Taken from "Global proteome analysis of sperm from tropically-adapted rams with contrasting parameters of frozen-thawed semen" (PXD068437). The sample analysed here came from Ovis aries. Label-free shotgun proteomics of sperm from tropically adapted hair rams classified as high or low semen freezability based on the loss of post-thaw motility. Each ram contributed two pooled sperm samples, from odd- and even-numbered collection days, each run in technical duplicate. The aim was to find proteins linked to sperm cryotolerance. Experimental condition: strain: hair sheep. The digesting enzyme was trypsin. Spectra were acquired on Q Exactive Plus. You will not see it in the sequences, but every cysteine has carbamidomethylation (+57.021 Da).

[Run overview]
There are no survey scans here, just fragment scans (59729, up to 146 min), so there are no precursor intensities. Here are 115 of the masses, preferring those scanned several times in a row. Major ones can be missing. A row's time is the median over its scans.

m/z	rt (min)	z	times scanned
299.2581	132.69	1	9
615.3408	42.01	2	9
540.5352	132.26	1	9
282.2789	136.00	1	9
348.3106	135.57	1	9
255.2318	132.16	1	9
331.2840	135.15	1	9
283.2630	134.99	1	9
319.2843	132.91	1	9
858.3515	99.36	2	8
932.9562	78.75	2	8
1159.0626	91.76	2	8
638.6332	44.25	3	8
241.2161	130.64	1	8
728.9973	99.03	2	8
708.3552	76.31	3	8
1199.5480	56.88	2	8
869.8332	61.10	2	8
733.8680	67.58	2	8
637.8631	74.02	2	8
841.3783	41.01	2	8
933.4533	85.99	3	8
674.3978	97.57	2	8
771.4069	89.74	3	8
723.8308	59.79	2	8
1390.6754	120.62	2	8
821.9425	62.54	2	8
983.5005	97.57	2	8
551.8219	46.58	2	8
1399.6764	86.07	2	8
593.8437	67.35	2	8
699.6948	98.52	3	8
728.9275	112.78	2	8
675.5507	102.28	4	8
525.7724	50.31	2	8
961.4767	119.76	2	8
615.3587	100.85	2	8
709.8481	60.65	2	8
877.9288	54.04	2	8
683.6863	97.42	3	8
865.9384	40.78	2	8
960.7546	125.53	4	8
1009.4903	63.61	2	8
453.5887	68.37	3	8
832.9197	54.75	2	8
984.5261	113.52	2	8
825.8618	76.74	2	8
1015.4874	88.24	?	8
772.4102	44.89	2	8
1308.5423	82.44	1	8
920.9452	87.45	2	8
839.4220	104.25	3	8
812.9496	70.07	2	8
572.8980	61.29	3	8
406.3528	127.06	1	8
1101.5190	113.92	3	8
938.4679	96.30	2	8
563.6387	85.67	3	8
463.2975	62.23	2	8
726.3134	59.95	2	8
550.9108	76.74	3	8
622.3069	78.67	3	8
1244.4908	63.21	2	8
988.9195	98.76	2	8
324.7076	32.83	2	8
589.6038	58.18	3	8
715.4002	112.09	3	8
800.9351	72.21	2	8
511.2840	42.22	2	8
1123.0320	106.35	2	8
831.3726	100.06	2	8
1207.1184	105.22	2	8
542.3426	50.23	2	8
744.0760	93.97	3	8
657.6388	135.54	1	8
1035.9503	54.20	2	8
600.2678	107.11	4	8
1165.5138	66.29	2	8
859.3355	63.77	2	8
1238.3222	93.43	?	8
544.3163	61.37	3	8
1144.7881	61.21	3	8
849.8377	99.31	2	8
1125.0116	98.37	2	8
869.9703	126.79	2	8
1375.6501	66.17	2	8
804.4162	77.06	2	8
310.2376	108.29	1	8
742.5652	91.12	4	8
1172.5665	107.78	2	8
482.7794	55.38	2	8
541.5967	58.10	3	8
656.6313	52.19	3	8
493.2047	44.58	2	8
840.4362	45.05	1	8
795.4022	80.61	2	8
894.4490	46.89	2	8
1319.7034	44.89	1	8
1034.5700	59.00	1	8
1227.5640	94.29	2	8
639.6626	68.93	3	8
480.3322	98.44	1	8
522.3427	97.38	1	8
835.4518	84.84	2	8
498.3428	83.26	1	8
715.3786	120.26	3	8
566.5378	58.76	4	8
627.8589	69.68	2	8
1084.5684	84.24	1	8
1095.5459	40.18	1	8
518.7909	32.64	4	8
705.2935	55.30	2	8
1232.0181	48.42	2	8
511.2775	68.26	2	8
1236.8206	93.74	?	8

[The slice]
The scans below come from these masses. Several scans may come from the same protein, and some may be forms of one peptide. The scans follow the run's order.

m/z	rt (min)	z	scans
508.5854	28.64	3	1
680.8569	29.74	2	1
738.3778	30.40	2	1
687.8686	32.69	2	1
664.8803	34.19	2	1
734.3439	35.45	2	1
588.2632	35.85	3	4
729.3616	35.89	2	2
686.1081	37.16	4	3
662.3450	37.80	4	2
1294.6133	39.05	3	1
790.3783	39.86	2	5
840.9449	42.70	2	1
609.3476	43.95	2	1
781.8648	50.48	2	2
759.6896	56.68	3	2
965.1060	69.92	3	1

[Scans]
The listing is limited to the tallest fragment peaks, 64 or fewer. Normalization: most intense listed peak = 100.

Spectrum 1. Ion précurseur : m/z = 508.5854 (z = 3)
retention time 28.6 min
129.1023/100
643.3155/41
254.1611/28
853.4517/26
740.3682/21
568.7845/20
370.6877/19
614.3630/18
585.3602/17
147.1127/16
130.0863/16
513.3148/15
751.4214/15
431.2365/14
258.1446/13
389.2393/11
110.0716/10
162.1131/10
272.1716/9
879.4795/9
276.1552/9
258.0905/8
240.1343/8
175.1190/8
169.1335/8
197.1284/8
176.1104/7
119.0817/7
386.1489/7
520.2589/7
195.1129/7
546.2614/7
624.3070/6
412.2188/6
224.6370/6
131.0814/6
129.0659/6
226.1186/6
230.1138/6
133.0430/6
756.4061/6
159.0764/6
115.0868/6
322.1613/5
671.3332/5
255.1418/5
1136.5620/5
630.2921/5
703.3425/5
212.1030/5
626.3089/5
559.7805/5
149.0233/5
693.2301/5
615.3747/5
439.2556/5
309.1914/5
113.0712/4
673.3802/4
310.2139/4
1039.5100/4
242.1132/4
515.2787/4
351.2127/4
Possible sequences:
* ASTQPCQHTGALPR - secure
Source protein: Uncharacterized protein (IQCN, A0AC11ESG5)
Peak annotations: H immonium 110.0716, a2 131.0814, C(cam) immonium 133.0430, b2 159.0764, y1 175.1190, int TGA-H2O 212.1030, int TGA 230.1138, b3-H2O 242.1132, y2-H2O 254.1611, y2-NH3 255.1418, y2 272.1716, int QPC 386.1489, y8-H2O++ 431.2365, y5 513.3148, y9++ 520.2589, y10-H2O++ 559.7805, y10++ 568.7845, y6 614.3630, y11-NH3++ 624.3070, y7 751.4214, y8 879.4795, y9 1039.5100, y10 1136.5620

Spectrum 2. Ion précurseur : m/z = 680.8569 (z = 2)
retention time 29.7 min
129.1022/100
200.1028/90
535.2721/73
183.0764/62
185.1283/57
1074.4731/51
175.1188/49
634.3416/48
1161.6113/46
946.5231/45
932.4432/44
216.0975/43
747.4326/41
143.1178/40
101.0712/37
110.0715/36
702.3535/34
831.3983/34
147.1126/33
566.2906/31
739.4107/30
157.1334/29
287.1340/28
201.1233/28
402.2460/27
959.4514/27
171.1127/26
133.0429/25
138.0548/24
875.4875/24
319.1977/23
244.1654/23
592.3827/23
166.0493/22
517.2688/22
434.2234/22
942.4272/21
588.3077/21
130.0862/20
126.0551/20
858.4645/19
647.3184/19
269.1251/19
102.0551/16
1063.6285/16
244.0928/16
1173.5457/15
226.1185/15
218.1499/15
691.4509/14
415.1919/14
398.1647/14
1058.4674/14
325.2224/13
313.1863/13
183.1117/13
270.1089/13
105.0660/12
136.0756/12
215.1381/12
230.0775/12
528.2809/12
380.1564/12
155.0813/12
Possible sequences:
* AQSQAQLVTDTAK - secure
Source protein: Uncharacterized protein (IQCN, A0AC11ESG5)
Peak annotations: Q immonium 101.0712, y1-H2O 129.1022, y1-NH3 130.0862, y1 147.1126, b2-NH3 183.0764, b2 200.1028, y2-NH3 201.1233, y2 218.1499, b3-H2O 269.1251, b3-NH3 270.1089, b3 287.1340, int AQL 313.1863, y3 319.1977, b4-NH3 398.1647, b4 415.1919, y4 434.2234, y5 535.2721, y6 634.3416, y7 747.4326, y8-NH3 858.4645, y8 875.4875, y9 946.5231, y11 1161.6113
Probably co-isolated: KPVPAVVCQPDAQGDAEQK, 3+, precursor 679.67. Ions: b3 325.2224, b6 592.3827, b7 691.4509, y10 1058.4674

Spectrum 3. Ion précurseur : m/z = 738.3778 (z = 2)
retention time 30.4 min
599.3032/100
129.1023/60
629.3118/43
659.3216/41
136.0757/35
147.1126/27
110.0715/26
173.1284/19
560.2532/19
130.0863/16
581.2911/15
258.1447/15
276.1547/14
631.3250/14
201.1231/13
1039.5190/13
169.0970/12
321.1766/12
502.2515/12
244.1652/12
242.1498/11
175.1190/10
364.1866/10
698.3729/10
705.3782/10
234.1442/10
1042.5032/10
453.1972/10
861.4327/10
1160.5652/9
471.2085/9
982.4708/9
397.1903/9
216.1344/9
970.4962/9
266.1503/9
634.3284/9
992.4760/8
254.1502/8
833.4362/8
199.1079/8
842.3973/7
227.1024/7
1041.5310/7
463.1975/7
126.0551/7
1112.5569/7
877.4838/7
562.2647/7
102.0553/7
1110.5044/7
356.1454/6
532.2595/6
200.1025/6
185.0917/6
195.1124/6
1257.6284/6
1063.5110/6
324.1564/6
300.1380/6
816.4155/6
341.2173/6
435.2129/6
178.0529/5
Possible sequences:
* SLYAAHQAAELSSK - secure
Source protein: Uncharacterized protein (IQCN, A0AC11ESG5)
Peak annotations: E immonium 102.0553, H immonium 110.0715, y1-H2O 129.1023, y1-NH3 130.0863, Y immonium 136.0757, y1 147.1126, a2 173.1284, b2 201.1231, y2-H2O 216.1344, y2 234.1442, y3 321.1766, b3 364.1866, y12-H2O++ 629.3118, y7 705.3782, y8-NH3 816.4155, y8 833.4362, y9 970.4962, y10 1041.5310, b10 1042.5032, y12-H2O 1257.6284

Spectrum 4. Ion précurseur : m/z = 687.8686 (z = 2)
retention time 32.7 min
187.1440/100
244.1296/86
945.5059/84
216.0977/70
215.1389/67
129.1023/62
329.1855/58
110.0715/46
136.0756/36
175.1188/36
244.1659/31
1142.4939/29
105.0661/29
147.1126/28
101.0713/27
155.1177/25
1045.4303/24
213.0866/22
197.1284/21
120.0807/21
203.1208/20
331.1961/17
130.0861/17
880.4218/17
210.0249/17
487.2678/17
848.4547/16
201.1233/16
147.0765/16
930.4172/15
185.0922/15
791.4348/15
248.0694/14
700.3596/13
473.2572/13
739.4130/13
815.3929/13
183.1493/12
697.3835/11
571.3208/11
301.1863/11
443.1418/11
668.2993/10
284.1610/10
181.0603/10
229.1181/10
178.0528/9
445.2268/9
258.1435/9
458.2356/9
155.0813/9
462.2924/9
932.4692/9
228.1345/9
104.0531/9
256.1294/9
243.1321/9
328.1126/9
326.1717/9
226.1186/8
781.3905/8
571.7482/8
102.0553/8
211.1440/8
Possible sequences:
* TLSQPGPTMTTIK - secure
Source protein: Uncharacterized protein (IQCN, A0AC11ESG5)
Peak annotations: Q immonium 101.0713, M immonium 104.0531, y1-H2O 129.1023, y1-NH3 130.0861, y1 147.1126, a2 187.1440, b2-H2O 197.1284, b2 215.1389, int GPT 256.1294, b3-H2O 284.1610, y4 462.2924, y9++ 473.2572, y7 791.4348, y8 848.4547, y9 945.5059

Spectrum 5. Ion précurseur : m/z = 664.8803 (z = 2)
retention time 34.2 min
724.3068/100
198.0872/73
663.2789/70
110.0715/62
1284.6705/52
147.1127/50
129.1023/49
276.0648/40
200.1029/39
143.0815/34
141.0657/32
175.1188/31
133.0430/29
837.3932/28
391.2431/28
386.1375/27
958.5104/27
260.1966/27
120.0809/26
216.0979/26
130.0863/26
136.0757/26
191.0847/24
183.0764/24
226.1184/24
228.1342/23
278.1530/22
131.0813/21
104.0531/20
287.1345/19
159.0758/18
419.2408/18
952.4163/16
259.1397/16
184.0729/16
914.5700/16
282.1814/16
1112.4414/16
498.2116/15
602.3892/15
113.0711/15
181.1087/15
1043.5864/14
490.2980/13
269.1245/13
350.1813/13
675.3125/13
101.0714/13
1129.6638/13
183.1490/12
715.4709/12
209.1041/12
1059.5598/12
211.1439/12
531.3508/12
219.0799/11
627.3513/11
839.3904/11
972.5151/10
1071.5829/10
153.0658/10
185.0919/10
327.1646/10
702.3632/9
Possible sequences:
* AQSQAQLATAVIK - secure
Source protein: Uncharacterized protein (IQCN, A0AC11ESG5)
Peak annotations: Q immonium 101.0714, y1-H2O 129.1023, y1-NH3 130.0863, y1 147.1127, b2-NH3 183.0764, b2 200.1029, a3 259.1397, y2 260.1966, b3-H2O 269.1245, b3 287.1345, y5 531.3508, y6 602.3892, y7 715.4709, y9 914.5700, y11 1129.6638
Probably co-isolated: GTGAPLAHPQTPSFHTTLR, 3+, precursor 663.68. Ions: b2 159.0758, y1 175.1188, b3 216.0979, y4 490.2980, y8 958.5104, y9 1059.5598, y11 1284.6705

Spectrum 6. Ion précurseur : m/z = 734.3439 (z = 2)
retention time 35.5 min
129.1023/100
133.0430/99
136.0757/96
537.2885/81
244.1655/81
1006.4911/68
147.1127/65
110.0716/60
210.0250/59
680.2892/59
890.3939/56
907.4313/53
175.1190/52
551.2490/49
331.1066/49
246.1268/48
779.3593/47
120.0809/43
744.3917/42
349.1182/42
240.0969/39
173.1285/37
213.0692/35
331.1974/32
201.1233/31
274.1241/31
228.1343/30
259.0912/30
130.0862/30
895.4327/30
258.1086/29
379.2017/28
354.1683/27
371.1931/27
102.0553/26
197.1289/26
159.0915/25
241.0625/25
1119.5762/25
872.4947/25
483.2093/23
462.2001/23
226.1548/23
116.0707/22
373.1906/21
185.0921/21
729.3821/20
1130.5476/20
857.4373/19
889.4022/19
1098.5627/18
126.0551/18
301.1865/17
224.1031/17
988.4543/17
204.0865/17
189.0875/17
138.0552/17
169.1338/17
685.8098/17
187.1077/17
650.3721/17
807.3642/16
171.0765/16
Possible sequences:
* STCLVQVEGDTMK - secure
Source protein: Uncharacterized protein (IQCN, A0AC11ESG5)
Peak annotations: E immonium 102.0553, y1-H2O 129.1023, y1-NH3 130.0862, C(cam) immonium 133.0430, y1 147.1127, b2-H2O 171.0765, b2 189.0875, b3-H2O 331.1066, b3 349.1182, int CLV 373.1906, y3 379.2017, b4 462.2001, y5 551.2490, y6 680.2892, y7 779.3593, y8-H2O 889.4022, y8-NH3 890.3939, y8 907.4313, y9 1006.4911, y10 1119.5762

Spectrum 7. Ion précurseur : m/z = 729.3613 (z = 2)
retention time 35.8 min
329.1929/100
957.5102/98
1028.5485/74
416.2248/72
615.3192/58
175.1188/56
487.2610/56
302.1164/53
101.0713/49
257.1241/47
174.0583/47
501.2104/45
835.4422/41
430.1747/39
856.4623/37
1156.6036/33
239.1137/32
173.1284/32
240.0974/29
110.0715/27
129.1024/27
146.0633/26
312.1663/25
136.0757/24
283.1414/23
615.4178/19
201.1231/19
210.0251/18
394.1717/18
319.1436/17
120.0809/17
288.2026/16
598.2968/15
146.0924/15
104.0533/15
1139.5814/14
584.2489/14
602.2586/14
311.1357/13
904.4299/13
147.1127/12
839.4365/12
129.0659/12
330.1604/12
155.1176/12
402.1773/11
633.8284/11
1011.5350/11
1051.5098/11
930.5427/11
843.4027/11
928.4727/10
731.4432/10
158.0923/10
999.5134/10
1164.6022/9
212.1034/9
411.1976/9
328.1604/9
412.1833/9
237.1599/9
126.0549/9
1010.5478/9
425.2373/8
Possible sequences:
* [Acetyl]-MQQATQLQASPGR - secure
Source protein: Uncharacterized protein (IQCN, A0AC11ESG5)
Peak annotations: Q immonium 101.0713, M immonium 104.0533, a1 146.0633, y1-NH3 158.0923, b1 174.0583, y1 175.1188, int QQ 257.1241, b2 302.1164, y3-NH3 312.1663, int QQA 328.1604, y3 329.1929, a3 402.1773, y4 416.2248, b3 430.1747, y5 487.2610, b4 501.2104, b5-H2O 584.2489, y6-NH3 598.2968, b5 602.2586, y6 615.3192, y12-H2O++ 633.8284, y8-NH3 839.4365, b7 843.4027, y8 856.4623, y9 957.5102, y10 1028.5485, y11-NH3 1139.5814, y11 1156.6036

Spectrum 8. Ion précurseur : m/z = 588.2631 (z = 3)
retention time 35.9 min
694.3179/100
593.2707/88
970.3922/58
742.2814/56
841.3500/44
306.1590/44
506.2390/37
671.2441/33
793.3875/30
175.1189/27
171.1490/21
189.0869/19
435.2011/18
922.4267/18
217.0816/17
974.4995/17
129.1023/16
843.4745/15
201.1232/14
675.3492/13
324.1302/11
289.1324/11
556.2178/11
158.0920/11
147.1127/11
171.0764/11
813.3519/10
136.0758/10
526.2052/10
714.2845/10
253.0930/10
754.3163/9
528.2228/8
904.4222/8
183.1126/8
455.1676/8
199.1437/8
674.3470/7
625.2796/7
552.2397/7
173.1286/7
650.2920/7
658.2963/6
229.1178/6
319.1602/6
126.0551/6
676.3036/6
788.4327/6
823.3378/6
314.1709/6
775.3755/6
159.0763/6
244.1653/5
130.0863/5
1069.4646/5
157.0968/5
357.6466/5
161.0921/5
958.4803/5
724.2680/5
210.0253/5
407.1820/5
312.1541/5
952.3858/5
Possible sequences: unidentified

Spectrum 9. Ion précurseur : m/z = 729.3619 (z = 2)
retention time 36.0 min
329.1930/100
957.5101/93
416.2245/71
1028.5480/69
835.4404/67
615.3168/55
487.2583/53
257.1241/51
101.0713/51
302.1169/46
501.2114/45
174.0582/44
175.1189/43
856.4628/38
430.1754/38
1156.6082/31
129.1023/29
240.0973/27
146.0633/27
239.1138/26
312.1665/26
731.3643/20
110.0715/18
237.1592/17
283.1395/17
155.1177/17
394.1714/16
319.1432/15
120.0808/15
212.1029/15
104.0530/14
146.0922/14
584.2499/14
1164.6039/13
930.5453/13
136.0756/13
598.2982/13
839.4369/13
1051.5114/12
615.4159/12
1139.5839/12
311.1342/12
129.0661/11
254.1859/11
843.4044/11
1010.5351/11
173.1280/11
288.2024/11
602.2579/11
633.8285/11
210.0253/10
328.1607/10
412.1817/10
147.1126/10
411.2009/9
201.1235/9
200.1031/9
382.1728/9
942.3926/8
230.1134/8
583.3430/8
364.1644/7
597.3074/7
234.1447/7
The same precursor as scan 7 and at about the same time. The peaks in common include scan 7's y3, y4, y5, y6, y8, y9, y10 and y11.
Possible sequences:
* [Acetyl]-MQQATQLQASPGR - secure
Source protein: Uncharacterized protein (IQCN, A0AC11ESG5)
Peak annotations: Q immonium 101.0713, M immonium 104.0530, a1 146.0633, b1 174.0582, y1 175.1189, int QA 200.1031, int TQ-H2O 212.1029, int TQ 230.1134, int QQ 257.1241, b2 302.1169, y3-NH3 312.1665, int QQA 328.1607, y3 329.1930, y4 416.2245, b3 430.1754, y5 487.2583, b4 501.2114, b5-H2O 584.2499, y6-H2O 597.3074, y6-NH3 598.2982, b5 602.2579, y6 615.3168, y12-H2O++ 633.8285, y8-NH3 839.4369, b7 843.4044, y8 856.4628, y9 957.5101, y10-H2O 1010.5351, y10 1028.5480, y11-NH3 1139.5839, y11 1156.6082

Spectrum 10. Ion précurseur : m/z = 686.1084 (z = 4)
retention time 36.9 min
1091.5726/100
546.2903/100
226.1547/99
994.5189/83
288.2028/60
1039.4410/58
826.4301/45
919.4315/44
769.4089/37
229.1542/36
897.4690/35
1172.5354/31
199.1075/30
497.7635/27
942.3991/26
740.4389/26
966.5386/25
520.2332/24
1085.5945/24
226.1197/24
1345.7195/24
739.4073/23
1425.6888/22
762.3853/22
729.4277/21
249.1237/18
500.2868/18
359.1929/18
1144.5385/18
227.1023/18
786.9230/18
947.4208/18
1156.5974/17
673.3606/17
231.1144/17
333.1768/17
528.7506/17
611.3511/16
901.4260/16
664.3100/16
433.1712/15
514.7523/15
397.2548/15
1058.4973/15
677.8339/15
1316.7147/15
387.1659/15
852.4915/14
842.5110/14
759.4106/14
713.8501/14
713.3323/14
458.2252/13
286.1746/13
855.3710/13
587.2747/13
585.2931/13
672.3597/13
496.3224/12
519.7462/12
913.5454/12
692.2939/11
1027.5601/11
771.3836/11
Possible sequences:
* KVECFPASHLGAGAPKPPAGPPLEGEK - secure
Source protein: Uncharacterized protein (IQCN, A0AC11ESG5)
Peak annotations: int GAP 226.1197, int PK 226.1547, y3 333.1768, y10++ 497.7635, b9-H2O++ 519.7462, b9-NH3++ 520.2332, b9++ 528.7506, y11++ 546.2903, b10++ 585.2931, b5 664.3100, y6 672.3597, b13++ 677.8339, y7 769.4089, y17++ 786.9230, y8 826.4301, y9 897.4690, b8-H2O 901.4260, b8 919.4315, y10 994.5189, y11 1091.5726, y13 1316.7147, b14 1425.6888

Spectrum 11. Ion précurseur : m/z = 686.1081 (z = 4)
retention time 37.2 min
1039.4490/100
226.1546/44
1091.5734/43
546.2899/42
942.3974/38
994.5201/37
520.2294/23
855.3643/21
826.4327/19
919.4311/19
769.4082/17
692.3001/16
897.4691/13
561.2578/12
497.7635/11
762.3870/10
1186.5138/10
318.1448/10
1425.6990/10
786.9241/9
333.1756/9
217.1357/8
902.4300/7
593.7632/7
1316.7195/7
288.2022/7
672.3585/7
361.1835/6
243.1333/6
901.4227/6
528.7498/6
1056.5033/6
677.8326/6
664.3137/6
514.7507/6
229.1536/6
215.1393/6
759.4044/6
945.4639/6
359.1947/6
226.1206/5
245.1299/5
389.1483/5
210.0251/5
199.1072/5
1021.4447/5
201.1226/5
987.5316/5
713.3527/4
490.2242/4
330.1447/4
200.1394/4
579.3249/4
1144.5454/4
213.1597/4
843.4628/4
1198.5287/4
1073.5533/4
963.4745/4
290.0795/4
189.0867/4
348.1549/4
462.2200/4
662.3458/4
The same precursor as scan 10 and at about the same time. Shared peaks include that scan's y8, y9, y10, y10++, y11, y11++, y13 and y17++.
Possible sequences:
* KVECFPASHLGAGAPKPPAGPPLEGEK - secure
Source protein: Uncharacterized protein (IQCN, A0AC11ESG5)
Peak annotations: int LE-CO 215.1393, int FP-CO 217.1357, int GAP 226.1206, int PK 226.1546, int LE 243.1333, int FP 245.1299, int EC 290.0795, y3 333.1756, int VEC 389.1483, y4 462.2200, y10++ 497.7635, b9++ 528.7498, y11++ 546.2899, b5 664.3137, y6 672.3585, b13++ 677.8326, b14++ 713.3527, y7 769.4082, y17++ 786.9241, y8 826.4327, y18++ 843.4628, y9 897.4691, b8-H2O 901.4227, b8 919.4311, y10 994.5201, b9 1056.5033, y11-H2O 1073.5533, y11 1091.5734, y13 1316.7195, b14 1425.6990

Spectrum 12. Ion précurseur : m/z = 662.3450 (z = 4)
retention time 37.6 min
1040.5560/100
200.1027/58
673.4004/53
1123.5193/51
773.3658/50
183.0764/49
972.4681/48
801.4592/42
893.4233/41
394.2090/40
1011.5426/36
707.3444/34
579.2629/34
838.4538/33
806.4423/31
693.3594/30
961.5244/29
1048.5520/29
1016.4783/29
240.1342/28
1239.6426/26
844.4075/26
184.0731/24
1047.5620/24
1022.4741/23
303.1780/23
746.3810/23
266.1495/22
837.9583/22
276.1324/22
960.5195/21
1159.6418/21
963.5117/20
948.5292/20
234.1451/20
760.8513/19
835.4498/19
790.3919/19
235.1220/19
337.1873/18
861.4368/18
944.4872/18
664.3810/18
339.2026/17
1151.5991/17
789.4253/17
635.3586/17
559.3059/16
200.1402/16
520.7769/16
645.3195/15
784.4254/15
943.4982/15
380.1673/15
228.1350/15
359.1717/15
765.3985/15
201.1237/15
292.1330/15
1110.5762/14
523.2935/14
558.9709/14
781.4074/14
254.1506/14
Possible sequences:
* AQGQGHPPAQPPAAVAQPHLSVCLSK - probable
Source protein: Uncharacterized protein (IQCN, A0AC11ESG5)
Peak annotations: b2-NH3 183.0764, b2 200.1027, y2 234.1451, int PAA 240.1342, int PPA 266.1495, int PPAA 337.1873, int PAAV 339.2026, int GQGH 380.1673, int PPAQ 394.2090, y9++ 520.7769, y16+++ 558.9709, y16+++ isotope 559.3059, b6 579.2629, y6 693.3594, b8 773.3658, y15++ 789.4253, y7 806.4423, y16++ 837.9583, y16++ isotope 838.4538, b9 844.4075, y8 943.4982, b10 972.4681, y9 1040.5560, y10-NH3 1151.5991, y11 1239.6426

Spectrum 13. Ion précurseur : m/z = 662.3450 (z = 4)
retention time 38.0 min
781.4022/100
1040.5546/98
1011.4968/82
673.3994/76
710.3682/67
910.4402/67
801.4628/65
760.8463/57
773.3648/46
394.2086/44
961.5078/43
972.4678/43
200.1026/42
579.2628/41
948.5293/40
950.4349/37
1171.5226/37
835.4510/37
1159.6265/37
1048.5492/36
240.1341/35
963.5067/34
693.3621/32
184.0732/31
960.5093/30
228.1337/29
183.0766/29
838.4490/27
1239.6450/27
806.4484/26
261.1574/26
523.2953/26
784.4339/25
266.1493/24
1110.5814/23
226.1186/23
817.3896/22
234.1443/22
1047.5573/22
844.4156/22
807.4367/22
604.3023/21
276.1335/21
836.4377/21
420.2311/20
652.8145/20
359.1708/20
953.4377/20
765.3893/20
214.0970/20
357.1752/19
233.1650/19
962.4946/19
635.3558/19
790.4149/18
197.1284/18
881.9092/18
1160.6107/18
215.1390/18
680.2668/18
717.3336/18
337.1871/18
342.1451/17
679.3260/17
Same precursor as scan 12 and at about the same time. Shared peaks include scan 12's b8, b9, b10, y2, y6, y7, y9 and y11.
Possible sequences:
* AQGQGHPPAQPPAAVAQPHLSVCLSK - probable
Source protein: Uncharacterized protein (IQCN, A0AC11ESG5)
Peak annotations: b2-NH3 183.0766, b2 200.1026, y2 234.1443, int PAA 240.1341, int PPA 266.1493, int PPAA 337.1871, int PPAQ 394.2086, b6 579.2628, y6 693.3621, b8 773.3648, y7 806.4484, b9 844.4156, b10 972.4678, y9 1040.5546, y11 1239.6450

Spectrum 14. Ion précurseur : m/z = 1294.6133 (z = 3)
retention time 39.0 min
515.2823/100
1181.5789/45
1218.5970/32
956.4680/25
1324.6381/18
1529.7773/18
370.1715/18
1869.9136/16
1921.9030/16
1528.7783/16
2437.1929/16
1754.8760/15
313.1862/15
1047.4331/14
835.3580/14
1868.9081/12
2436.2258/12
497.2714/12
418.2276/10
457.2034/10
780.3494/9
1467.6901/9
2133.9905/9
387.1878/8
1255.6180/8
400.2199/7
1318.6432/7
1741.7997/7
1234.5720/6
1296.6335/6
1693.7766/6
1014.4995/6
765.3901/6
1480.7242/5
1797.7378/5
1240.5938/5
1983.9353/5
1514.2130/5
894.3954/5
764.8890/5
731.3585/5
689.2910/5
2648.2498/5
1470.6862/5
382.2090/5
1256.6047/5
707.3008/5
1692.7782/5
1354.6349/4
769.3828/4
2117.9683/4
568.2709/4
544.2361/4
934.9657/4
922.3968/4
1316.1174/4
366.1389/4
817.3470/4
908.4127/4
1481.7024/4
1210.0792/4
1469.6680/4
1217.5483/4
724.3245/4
Possible sequences:
* LQASPSGQSSYQPDPNLQDNPEPLHPQPQSEPPSSK - probable
Source protein: Uncharacterized protein (IQCN, A0AC11ESG5)
Peak annotations: b3 313.1862, int PSGQ 370.1715, b4-H2O 382.2090, b4 400.2199, y4 418.2276, int PSGQS 457.2034, b5 497.2714, y5 515.2823, int PSGQSS 544.2361, int PNLQD 568.2709, y7 731.3585, y14++ 764.8890, y14++ isotope 765.3901, b8 769.3828, y17++ 934.9657, y9 956.4680, y11 1181.5789, y22-NH3++ 1210.0792, b12-NH3 1217.5483, y22++ 1218.5970, b12 1234.5720, y24-NH3++ 1316.1174, y12 1318.6432, y24++ 1324.6381, y14 1528.7783, y14 isotope 1529.7773, y32++ 1741.7997, y16 1754.8760, y17 1868.9081, y17 isotope 1869.9136, y18 1983.9353, y24 2648.2498

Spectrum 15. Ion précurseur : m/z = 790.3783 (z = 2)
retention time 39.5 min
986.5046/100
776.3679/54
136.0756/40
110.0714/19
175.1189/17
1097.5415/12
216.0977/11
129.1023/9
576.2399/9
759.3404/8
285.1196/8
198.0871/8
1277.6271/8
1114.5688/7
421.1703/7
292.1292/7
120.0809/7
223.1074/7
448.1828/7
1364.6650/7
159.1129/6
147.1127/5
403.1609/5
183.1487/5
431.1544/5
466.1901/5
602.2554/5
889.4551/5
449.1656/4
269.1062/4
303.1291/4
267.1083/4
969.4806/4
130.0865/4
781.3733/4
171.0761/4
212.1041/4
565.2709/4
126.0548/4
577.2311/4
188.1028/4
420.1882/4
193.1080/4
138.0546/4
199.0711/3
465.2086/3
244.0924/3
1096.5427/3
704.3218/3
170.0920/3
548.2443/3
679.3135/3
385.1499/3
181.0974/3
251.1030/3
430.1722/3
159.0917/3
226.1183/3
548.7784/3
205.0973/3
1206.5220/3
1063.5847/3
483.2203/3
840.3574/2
Possible sequences:
* QSSYQPIPNFQDR - secure
Source protein: Uncharacterized protein (IQCN, A0AC11ESG5)
Peak annotations: F immonium 120.0809, Y immonium 136.0756, y1 175.1189, a2 188.1028, b2-H2O 198.0871, b2-NH3 199.0711, int PN 212.1041, b2 216.0977, int SY-CO 223.1074, int QP 226.1183, int QD 244.0924, int SY 251.1030, b3-H2O 285.1196, int YQ 292.1292, b3 303.1291, b4-H2O 448.1828, b4-NH3 449.1656, b4 466.1901, y4-NH3 548.2443, y9-H2O++ 548.7784, y4 565.2709, b5-H2O 576.2399, b5-NH3 577.2311, int PNFQD 602.2554, y5 679.3135, y6-NH3 759.3404, y6 776.3679, parent-H2O++ 781.3733, y7 889.4551, y8-NH3 969.4806, y8 986.5046, y9-H2O 1096.5427, y9-NH3 1097.5415, y9 1114.5688, y10 1277.6271, y11 1364.6650

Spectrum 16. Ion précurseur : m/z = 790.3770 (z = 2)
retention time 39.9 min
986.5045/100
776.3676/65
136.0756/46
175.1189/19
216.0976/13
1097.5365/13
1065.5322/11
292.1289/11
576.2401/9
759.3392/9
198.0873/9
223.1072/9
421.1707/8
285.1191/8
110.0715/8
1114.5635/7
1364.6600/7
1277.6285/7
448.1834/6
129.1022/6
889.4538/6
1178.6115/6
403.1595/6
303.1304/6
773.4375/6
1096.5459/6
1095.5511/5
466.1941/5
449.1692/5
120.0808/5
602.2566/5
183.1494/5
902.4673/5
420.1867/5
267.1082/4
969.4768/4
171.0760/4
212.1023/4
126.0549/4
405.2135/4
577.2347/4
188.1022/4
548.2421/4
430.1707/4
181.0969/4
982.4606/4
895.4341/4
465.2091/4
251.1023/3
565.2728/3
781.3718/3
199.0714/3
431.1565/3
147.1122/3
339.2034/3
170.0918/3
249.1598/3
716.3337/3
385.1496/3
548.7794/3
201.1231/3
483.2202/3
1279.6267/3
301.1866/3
The same precursor as scan 15 and at about the same time. Recurring here: that scan's y1, y4, y6, y7, y8, y9, y10 and y11.
Possible sequences:
* QSSYQPIPNFQDR - secure
Source protein: Uncharacterized protein (IQCN, A0AC11ESG5)
Peak annotations: F immonium 120.0808, Y immonium 136.0756, y1 175.1189, a2 188.1022, b2-H2O 198.0873, b2-NH3 199.0714, int PN 212.1023, b2 216.0976, int SY-CO 223.1072, int SY 251.1023, b3-H2O 285.1191, int YQ 292.1289, b3 303.1304, int QPI 339.2034, b4-H2O 448.1834, b4-NH3 449.1692, b4 466.1941, y4-NH3 548.2421, y9-H2O++ 548.7794, y4 565.2728, b5-H2O 576.2401, int PNFQD 602.2566, y6-NH3 759.3392, y6 776.3676, parent-H2O++ 781.3718, y7 889.4538, y8-NH3 969.4768, y8 986.5045, y9-H2O 1096.5459, y9-NH3 1097.5365, y9 1114.5635, y10 1277.6285, y11 1364.6600

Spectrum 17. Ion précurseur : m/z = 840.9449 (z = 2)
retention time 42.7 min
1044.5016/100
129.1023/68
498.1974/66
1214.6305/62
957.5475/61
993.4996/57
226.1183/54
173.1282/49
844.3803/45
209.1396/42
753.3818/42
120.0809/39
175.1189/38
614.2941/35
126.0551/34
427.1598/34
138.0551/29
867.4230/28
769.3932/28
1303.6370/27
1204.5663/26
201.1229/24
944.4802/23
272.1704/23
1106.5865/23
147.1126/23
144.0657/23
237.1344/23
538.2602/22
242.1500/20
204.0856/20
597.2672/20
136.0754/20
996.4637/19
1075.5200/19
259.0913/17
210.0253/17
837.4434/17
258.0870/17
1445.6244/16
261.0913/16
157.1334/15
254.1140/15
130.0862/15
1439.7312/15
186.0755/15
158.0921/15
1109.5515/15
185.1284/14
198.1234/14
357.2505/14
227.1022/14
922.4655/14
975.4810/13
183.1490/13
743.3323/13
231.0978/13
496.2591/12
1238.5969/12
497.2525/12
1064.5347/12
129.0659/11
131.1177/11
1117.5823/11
Possible sequences:
* IQPQPCPGPMITITK - probable
Source protein: Uncharacterized protein (IQCN, A0AC11ESG5)
Peak annotations: y1-H2O 129.1023, y1-NH3 130.0862, y1 147.1126, b2 242.1500, y9 957.5475, b9 975.4810, y10 1117.5823, y11 1214.6305, b12-NH3 1303.6370, y13 1439.7312

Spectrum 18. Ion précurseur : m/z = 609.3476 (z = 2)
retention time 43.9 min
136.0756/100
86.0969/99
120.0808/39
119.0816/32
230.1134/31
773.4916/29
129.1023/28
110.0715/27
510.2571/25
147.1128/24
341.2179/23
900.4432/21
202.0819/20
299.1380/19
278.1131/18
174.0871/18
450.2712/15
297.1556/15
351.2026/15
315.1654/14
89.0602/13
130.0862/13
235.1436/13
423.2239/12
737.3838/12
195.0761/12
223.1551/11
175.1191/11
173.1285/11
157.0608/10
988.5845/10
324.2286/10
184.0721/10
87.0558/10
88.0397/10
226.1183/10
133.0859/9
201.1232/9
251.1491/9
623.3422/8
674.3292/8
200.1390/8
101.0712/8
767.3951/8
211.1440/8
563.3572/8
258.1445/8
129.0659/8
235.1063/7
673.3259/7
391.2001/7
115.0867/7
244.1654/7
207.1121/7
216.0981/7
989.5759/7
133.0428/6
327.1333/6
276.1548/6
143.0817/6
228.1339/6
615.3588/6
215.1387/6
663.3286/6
Possible sequences:
* TQSQPLLVGFK - secure
Source protein: Uncharacterized protein (IQCN, A0AC11ESG5)
Peak annotations: L/I immonium 86.0969, Q immonium 101.0712, F immonium 120.0808, y1-H2O 129.1023, y1-NH3 130.0862, y1 147.1128, b2 230.1134, b3-H2O 299.1380, int PLL 324.2286, y3 351.2026, y4 450.2712, y5 563.3572, y7 773.4916, y9 988.5845

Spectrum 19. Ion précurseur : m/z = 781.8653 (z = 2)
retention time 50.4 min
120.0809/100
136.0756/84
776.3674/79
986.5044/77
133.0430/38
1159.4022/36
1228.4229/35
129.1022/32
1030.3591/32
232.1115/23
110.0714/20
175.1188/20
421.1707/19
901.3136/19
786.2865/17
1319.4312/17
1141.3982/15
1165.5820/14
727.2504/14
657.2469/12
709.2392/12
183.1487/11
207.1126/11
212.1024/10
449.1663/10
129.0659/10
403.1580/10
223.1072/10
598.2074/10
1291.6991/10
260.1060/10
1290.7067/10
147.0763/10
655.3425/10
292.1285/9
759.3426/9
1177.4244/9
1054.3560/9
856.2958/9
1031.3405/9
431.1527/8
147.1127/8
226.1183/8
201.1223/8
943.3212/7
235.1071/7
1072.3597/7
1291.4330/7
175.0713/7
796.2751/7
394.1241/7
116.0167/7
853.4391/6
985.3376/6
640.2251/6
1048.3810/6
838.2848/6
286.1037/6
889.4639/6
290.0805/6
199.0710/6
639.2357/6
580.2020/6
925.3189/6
Relative to scan 16, the neutral mass is about 17.02 Da lighter. Recurring here: scan 16's y1, y6 and y8. Shifted by that mass: that scan's b2 to 199.0710, b3 to 286.1037, b4 to 449.1663.
Possible sequences:
* [Gln->pyro-Glu]-QSSYQPIPNFQDR - secure
Source protein: Uncharacterized protein (IQCN, A0AC11ESG5)
Peak annotations: F immonium 120.0809, Y immonium 136.0756, y1 175.1188, b2 199.0710, b3 286.1037, a4 421.1707, b4-H2O 431.1527, b4 449.1663, b6-NH3 657.2469, y6-NH3 759.3426, y6 776.3674, y8 986.5044

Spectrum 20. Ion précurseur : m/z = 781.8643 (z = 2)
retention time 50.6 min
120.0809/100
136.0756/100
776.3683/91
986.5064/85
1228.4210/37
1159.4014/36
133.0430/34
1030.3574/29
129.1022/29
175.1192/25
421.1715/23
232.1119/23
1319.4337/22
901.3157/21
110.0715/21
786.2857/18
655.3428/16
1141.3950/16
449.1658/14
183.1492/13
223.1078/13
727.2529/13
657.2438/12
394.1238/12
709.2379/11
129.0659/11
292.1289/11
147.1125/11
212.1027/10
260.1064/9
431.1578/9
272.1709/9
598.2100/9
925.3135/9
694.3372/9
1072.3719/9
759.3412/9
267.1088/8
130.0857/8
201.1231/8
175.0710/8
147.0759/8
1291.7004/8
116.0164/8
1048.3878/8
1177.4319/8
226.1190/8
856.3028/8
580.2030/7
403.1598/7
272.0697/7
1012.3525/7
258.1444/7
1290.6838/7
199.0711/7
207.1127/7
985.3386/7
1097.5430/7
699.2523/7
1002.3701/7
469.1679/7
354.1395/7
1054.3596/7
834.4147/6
Same precursor as scan 19 and at about the same time. Recurring here: scan 19's b2, b4, y1, y6 and y8.
Possible sequences:
* [Gln->pyro-Glu]-QSSYQPIPNFQDR - probable
Source protein: Uncharacterized protein (IQCN, A0AC11ESG5)
Peak annotations: F immonium 120.0809, Y immonium 136.0756, int SS-CO 147.0759, int SS 175.0710, y1 175.1192, b2 199.0711, int PN 212.1027, int QP 226.1190, int YQ 292.1289, a4 421.1715, b4-H2O 431.1578, b4 449.1658, y6-NH3 759.3412, y6 776.3683, y8 986.5064, y9-NH3 1097.5430

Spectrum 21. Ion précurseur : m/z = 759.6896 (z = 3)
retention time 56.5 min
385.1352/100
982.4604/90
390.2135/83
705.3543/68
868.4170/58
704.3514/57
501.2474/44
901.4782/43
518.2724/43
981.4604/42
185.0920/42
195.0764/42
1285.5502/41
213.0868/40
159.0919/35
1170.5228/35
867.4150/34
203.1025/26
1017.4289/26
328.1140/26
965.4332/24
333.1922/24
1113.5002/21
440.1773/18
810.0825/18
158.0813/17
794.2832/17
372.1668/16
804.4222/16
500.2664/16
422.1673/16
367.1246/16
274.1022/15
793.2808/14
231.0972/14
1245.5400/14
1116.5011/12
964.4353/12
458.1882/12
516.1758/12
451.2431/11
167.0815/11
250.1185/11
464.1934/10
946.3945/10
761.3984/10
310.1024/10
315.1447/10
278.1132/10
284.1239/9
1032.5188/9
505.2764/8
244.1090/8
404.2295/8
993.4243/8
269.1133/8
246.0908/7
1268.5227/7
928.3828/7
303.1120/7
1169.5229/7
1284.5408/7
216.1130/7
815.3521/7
Possible sequences:
* TETASHTSMAVEMPGELTWAK - secure
Source protein: Uncharacterized protein (IQCN, A0AC11ESG5)
Peak annotations: W immonium 159.0919, a2 203.1025, b2-H2O 213.0868, b2 231.0972, y3 404.2295, y8++ 451.2431, y4 505.2764, y7 804.4222, b8 815.3521, y8 901.4782, b9-H2O 928.3828, b9 946.3945, b10 1017.4289, y9 1032.5188, b11 1116.5011, b12 1245.5400

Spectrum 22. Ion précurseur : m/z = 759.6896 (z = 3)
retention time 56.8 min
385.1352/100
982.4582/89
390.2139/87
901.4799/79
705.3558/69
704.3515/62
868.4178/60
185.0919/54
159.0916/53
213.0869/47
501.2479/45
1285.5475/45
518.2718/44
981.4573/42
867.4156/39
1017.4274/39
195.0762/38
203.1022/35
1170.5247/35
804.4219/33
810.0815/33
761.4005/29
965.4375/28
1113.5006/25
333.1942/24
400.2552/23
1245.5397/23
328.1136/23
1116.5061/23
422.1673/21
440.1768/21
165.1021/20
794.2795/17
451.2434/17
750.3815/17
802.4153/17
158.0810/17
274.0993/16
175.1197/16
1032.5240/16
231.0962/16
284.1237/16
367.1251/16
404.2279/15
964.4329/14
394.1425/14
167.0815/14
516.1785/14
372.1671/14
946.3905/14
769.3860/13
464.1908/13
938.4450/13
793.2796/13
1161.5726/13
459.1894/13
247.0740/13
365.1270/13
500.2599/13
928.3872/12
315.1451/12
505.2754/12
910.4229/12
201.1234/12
The same precursor as scan 21 and at about the same time. Shared peaks include that scan's b11, b12, y3, y4, y7, y8, y8++ and y9.
Possible sequences:
* TETASHTSMAVEMPGELTWAK - probable
Source protein: Uncharacterized protein (IQCN, A0AC11ESG5)
Peak annotations: W immonium 159.0916, y2-NH3 201.1234, a2 203.1022, b2-H2O 213.0869, b2 231.0962, int PGE 284.1237, y3 404.2279, y8++ 451.2434, y4 505.2754, y7 804.4219, y8 901.4799, b9-H2O 928.3872, b9 946.3905, b10 1017.4274, y9 1032.5240, b11 1116.5061, y10 1161.5726, b12 1245.5397

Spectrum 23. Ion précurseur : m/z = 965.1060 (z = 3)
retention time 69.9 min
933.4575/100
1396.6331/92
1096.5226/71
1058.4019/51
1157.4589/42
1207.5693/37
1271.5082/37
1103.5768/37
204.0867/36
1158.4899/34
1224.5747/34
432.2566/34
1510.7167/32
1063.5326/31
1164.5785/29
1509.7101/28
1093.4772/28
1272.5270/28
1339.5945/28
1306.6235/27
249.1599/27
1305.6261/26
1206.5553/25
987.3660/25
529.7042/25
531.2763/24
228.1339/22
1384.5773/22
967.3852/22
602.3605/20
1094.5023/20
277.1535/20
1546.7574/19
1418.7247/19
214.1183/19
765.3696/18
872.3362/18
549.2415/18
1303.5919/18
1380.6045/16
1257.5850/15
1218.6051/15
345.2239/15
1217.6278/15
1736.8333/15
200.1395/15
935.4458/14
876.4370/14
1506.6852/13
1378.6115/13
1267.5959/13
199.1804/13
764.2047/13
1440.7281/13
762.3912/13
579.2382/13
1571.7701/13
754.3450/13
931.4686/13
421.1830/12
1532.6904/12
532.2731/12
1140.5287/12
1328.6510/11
Possible sequences:
* DAPHQCYDAVNLLGDQYGNCGISGLR - secure
Source protein: ADAM metallopeptidase domain 30 (ADAM30, A0AC11ES49)
Peak annotations: int NL-CO 200.1395, int VN 214.1183, int NL 228.1339, y3 345.2239, b4 421.1830, y4 432.2566, b9++ 529.7042, b5 549.2415, b10++ 579.2382, y6 602.3605, y7 762.3912, b7 872.3362, y8 876.4370, y9 933.4575, b8 987.3660, b9 1058.4019, y10 1096.5226, b10 1157.4589, y11-H2O 1206.5553, y11 1224.5747, b11 1271.5082, y12 1339.5945, y13-H2O 1378.6115, b12 1384.5773, y13 1396.6331, y14 1509.7101, y14 isotope 1510.7167, y16 1736.8333

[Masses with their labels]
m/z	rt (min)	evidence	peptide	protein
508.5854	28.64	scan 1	ASTQPCQHTGALPR	IQCN
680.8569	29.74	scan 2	AQSQAQLVTDTAK	IQCN
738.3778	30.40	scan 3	SLYAAHQAAELSSK	IQCN
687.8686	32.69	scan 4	TLSQPGPTMTTIK	IQCN
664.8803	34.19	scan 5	AQSQAQLATAVIK	IQCN
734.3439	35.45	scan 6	STCLVQVEGDTMK	IQCN
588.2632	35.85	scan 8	unknown	-
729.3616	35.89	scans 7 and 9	[Acetyl]-MQQATQLQASPGR	IQCN
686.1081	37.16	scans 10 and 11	KVECFPASHLGAGAPKPPAGPPLEGEK	IQCN
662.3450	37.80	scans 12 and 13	AQGQGHPPAQPPAAVAQPHLSVCLSK	IQCN
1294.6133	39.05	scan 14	LQASPSGQSSYQPDPNLQDNPEPLHPQPQSEPPSSK	IQCN
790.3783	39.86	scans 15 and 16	QSSYQPIPNFQDR	IQCN
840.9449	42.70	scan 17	IQPQPCPGPMITITK	IQCN
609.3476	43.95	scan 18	TQSQPLLVGFK	IQCN
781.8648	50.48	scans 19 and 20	[Gln->pyro-Glu]-QSSYQPIPNFQDR	IQCN
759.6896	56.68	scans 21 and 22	TETASHTSMAVEMPGELTWAK	IQCN
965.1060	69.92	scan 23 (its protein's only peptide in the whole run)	DAPHQCYDAVNLLGDQYGNCGISGLR	ADAM30 (rests on one peptide)

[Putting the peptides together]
- Scans 1, 2, 3, 4, 5, 6, 7, 9, 10, 11, 12, 13, 14, 15, 16, 17, 18, 19, 20, 21 and 22: 14 peptides of Uncharacterized protein (IQCN, A0AC11ESG5). These scans cover residues 1-26, 34-69, 269-281, 339-351, 486-500, 709-735, 746-766, 841-866, 880-892 and 906-957 of its 3692 residues.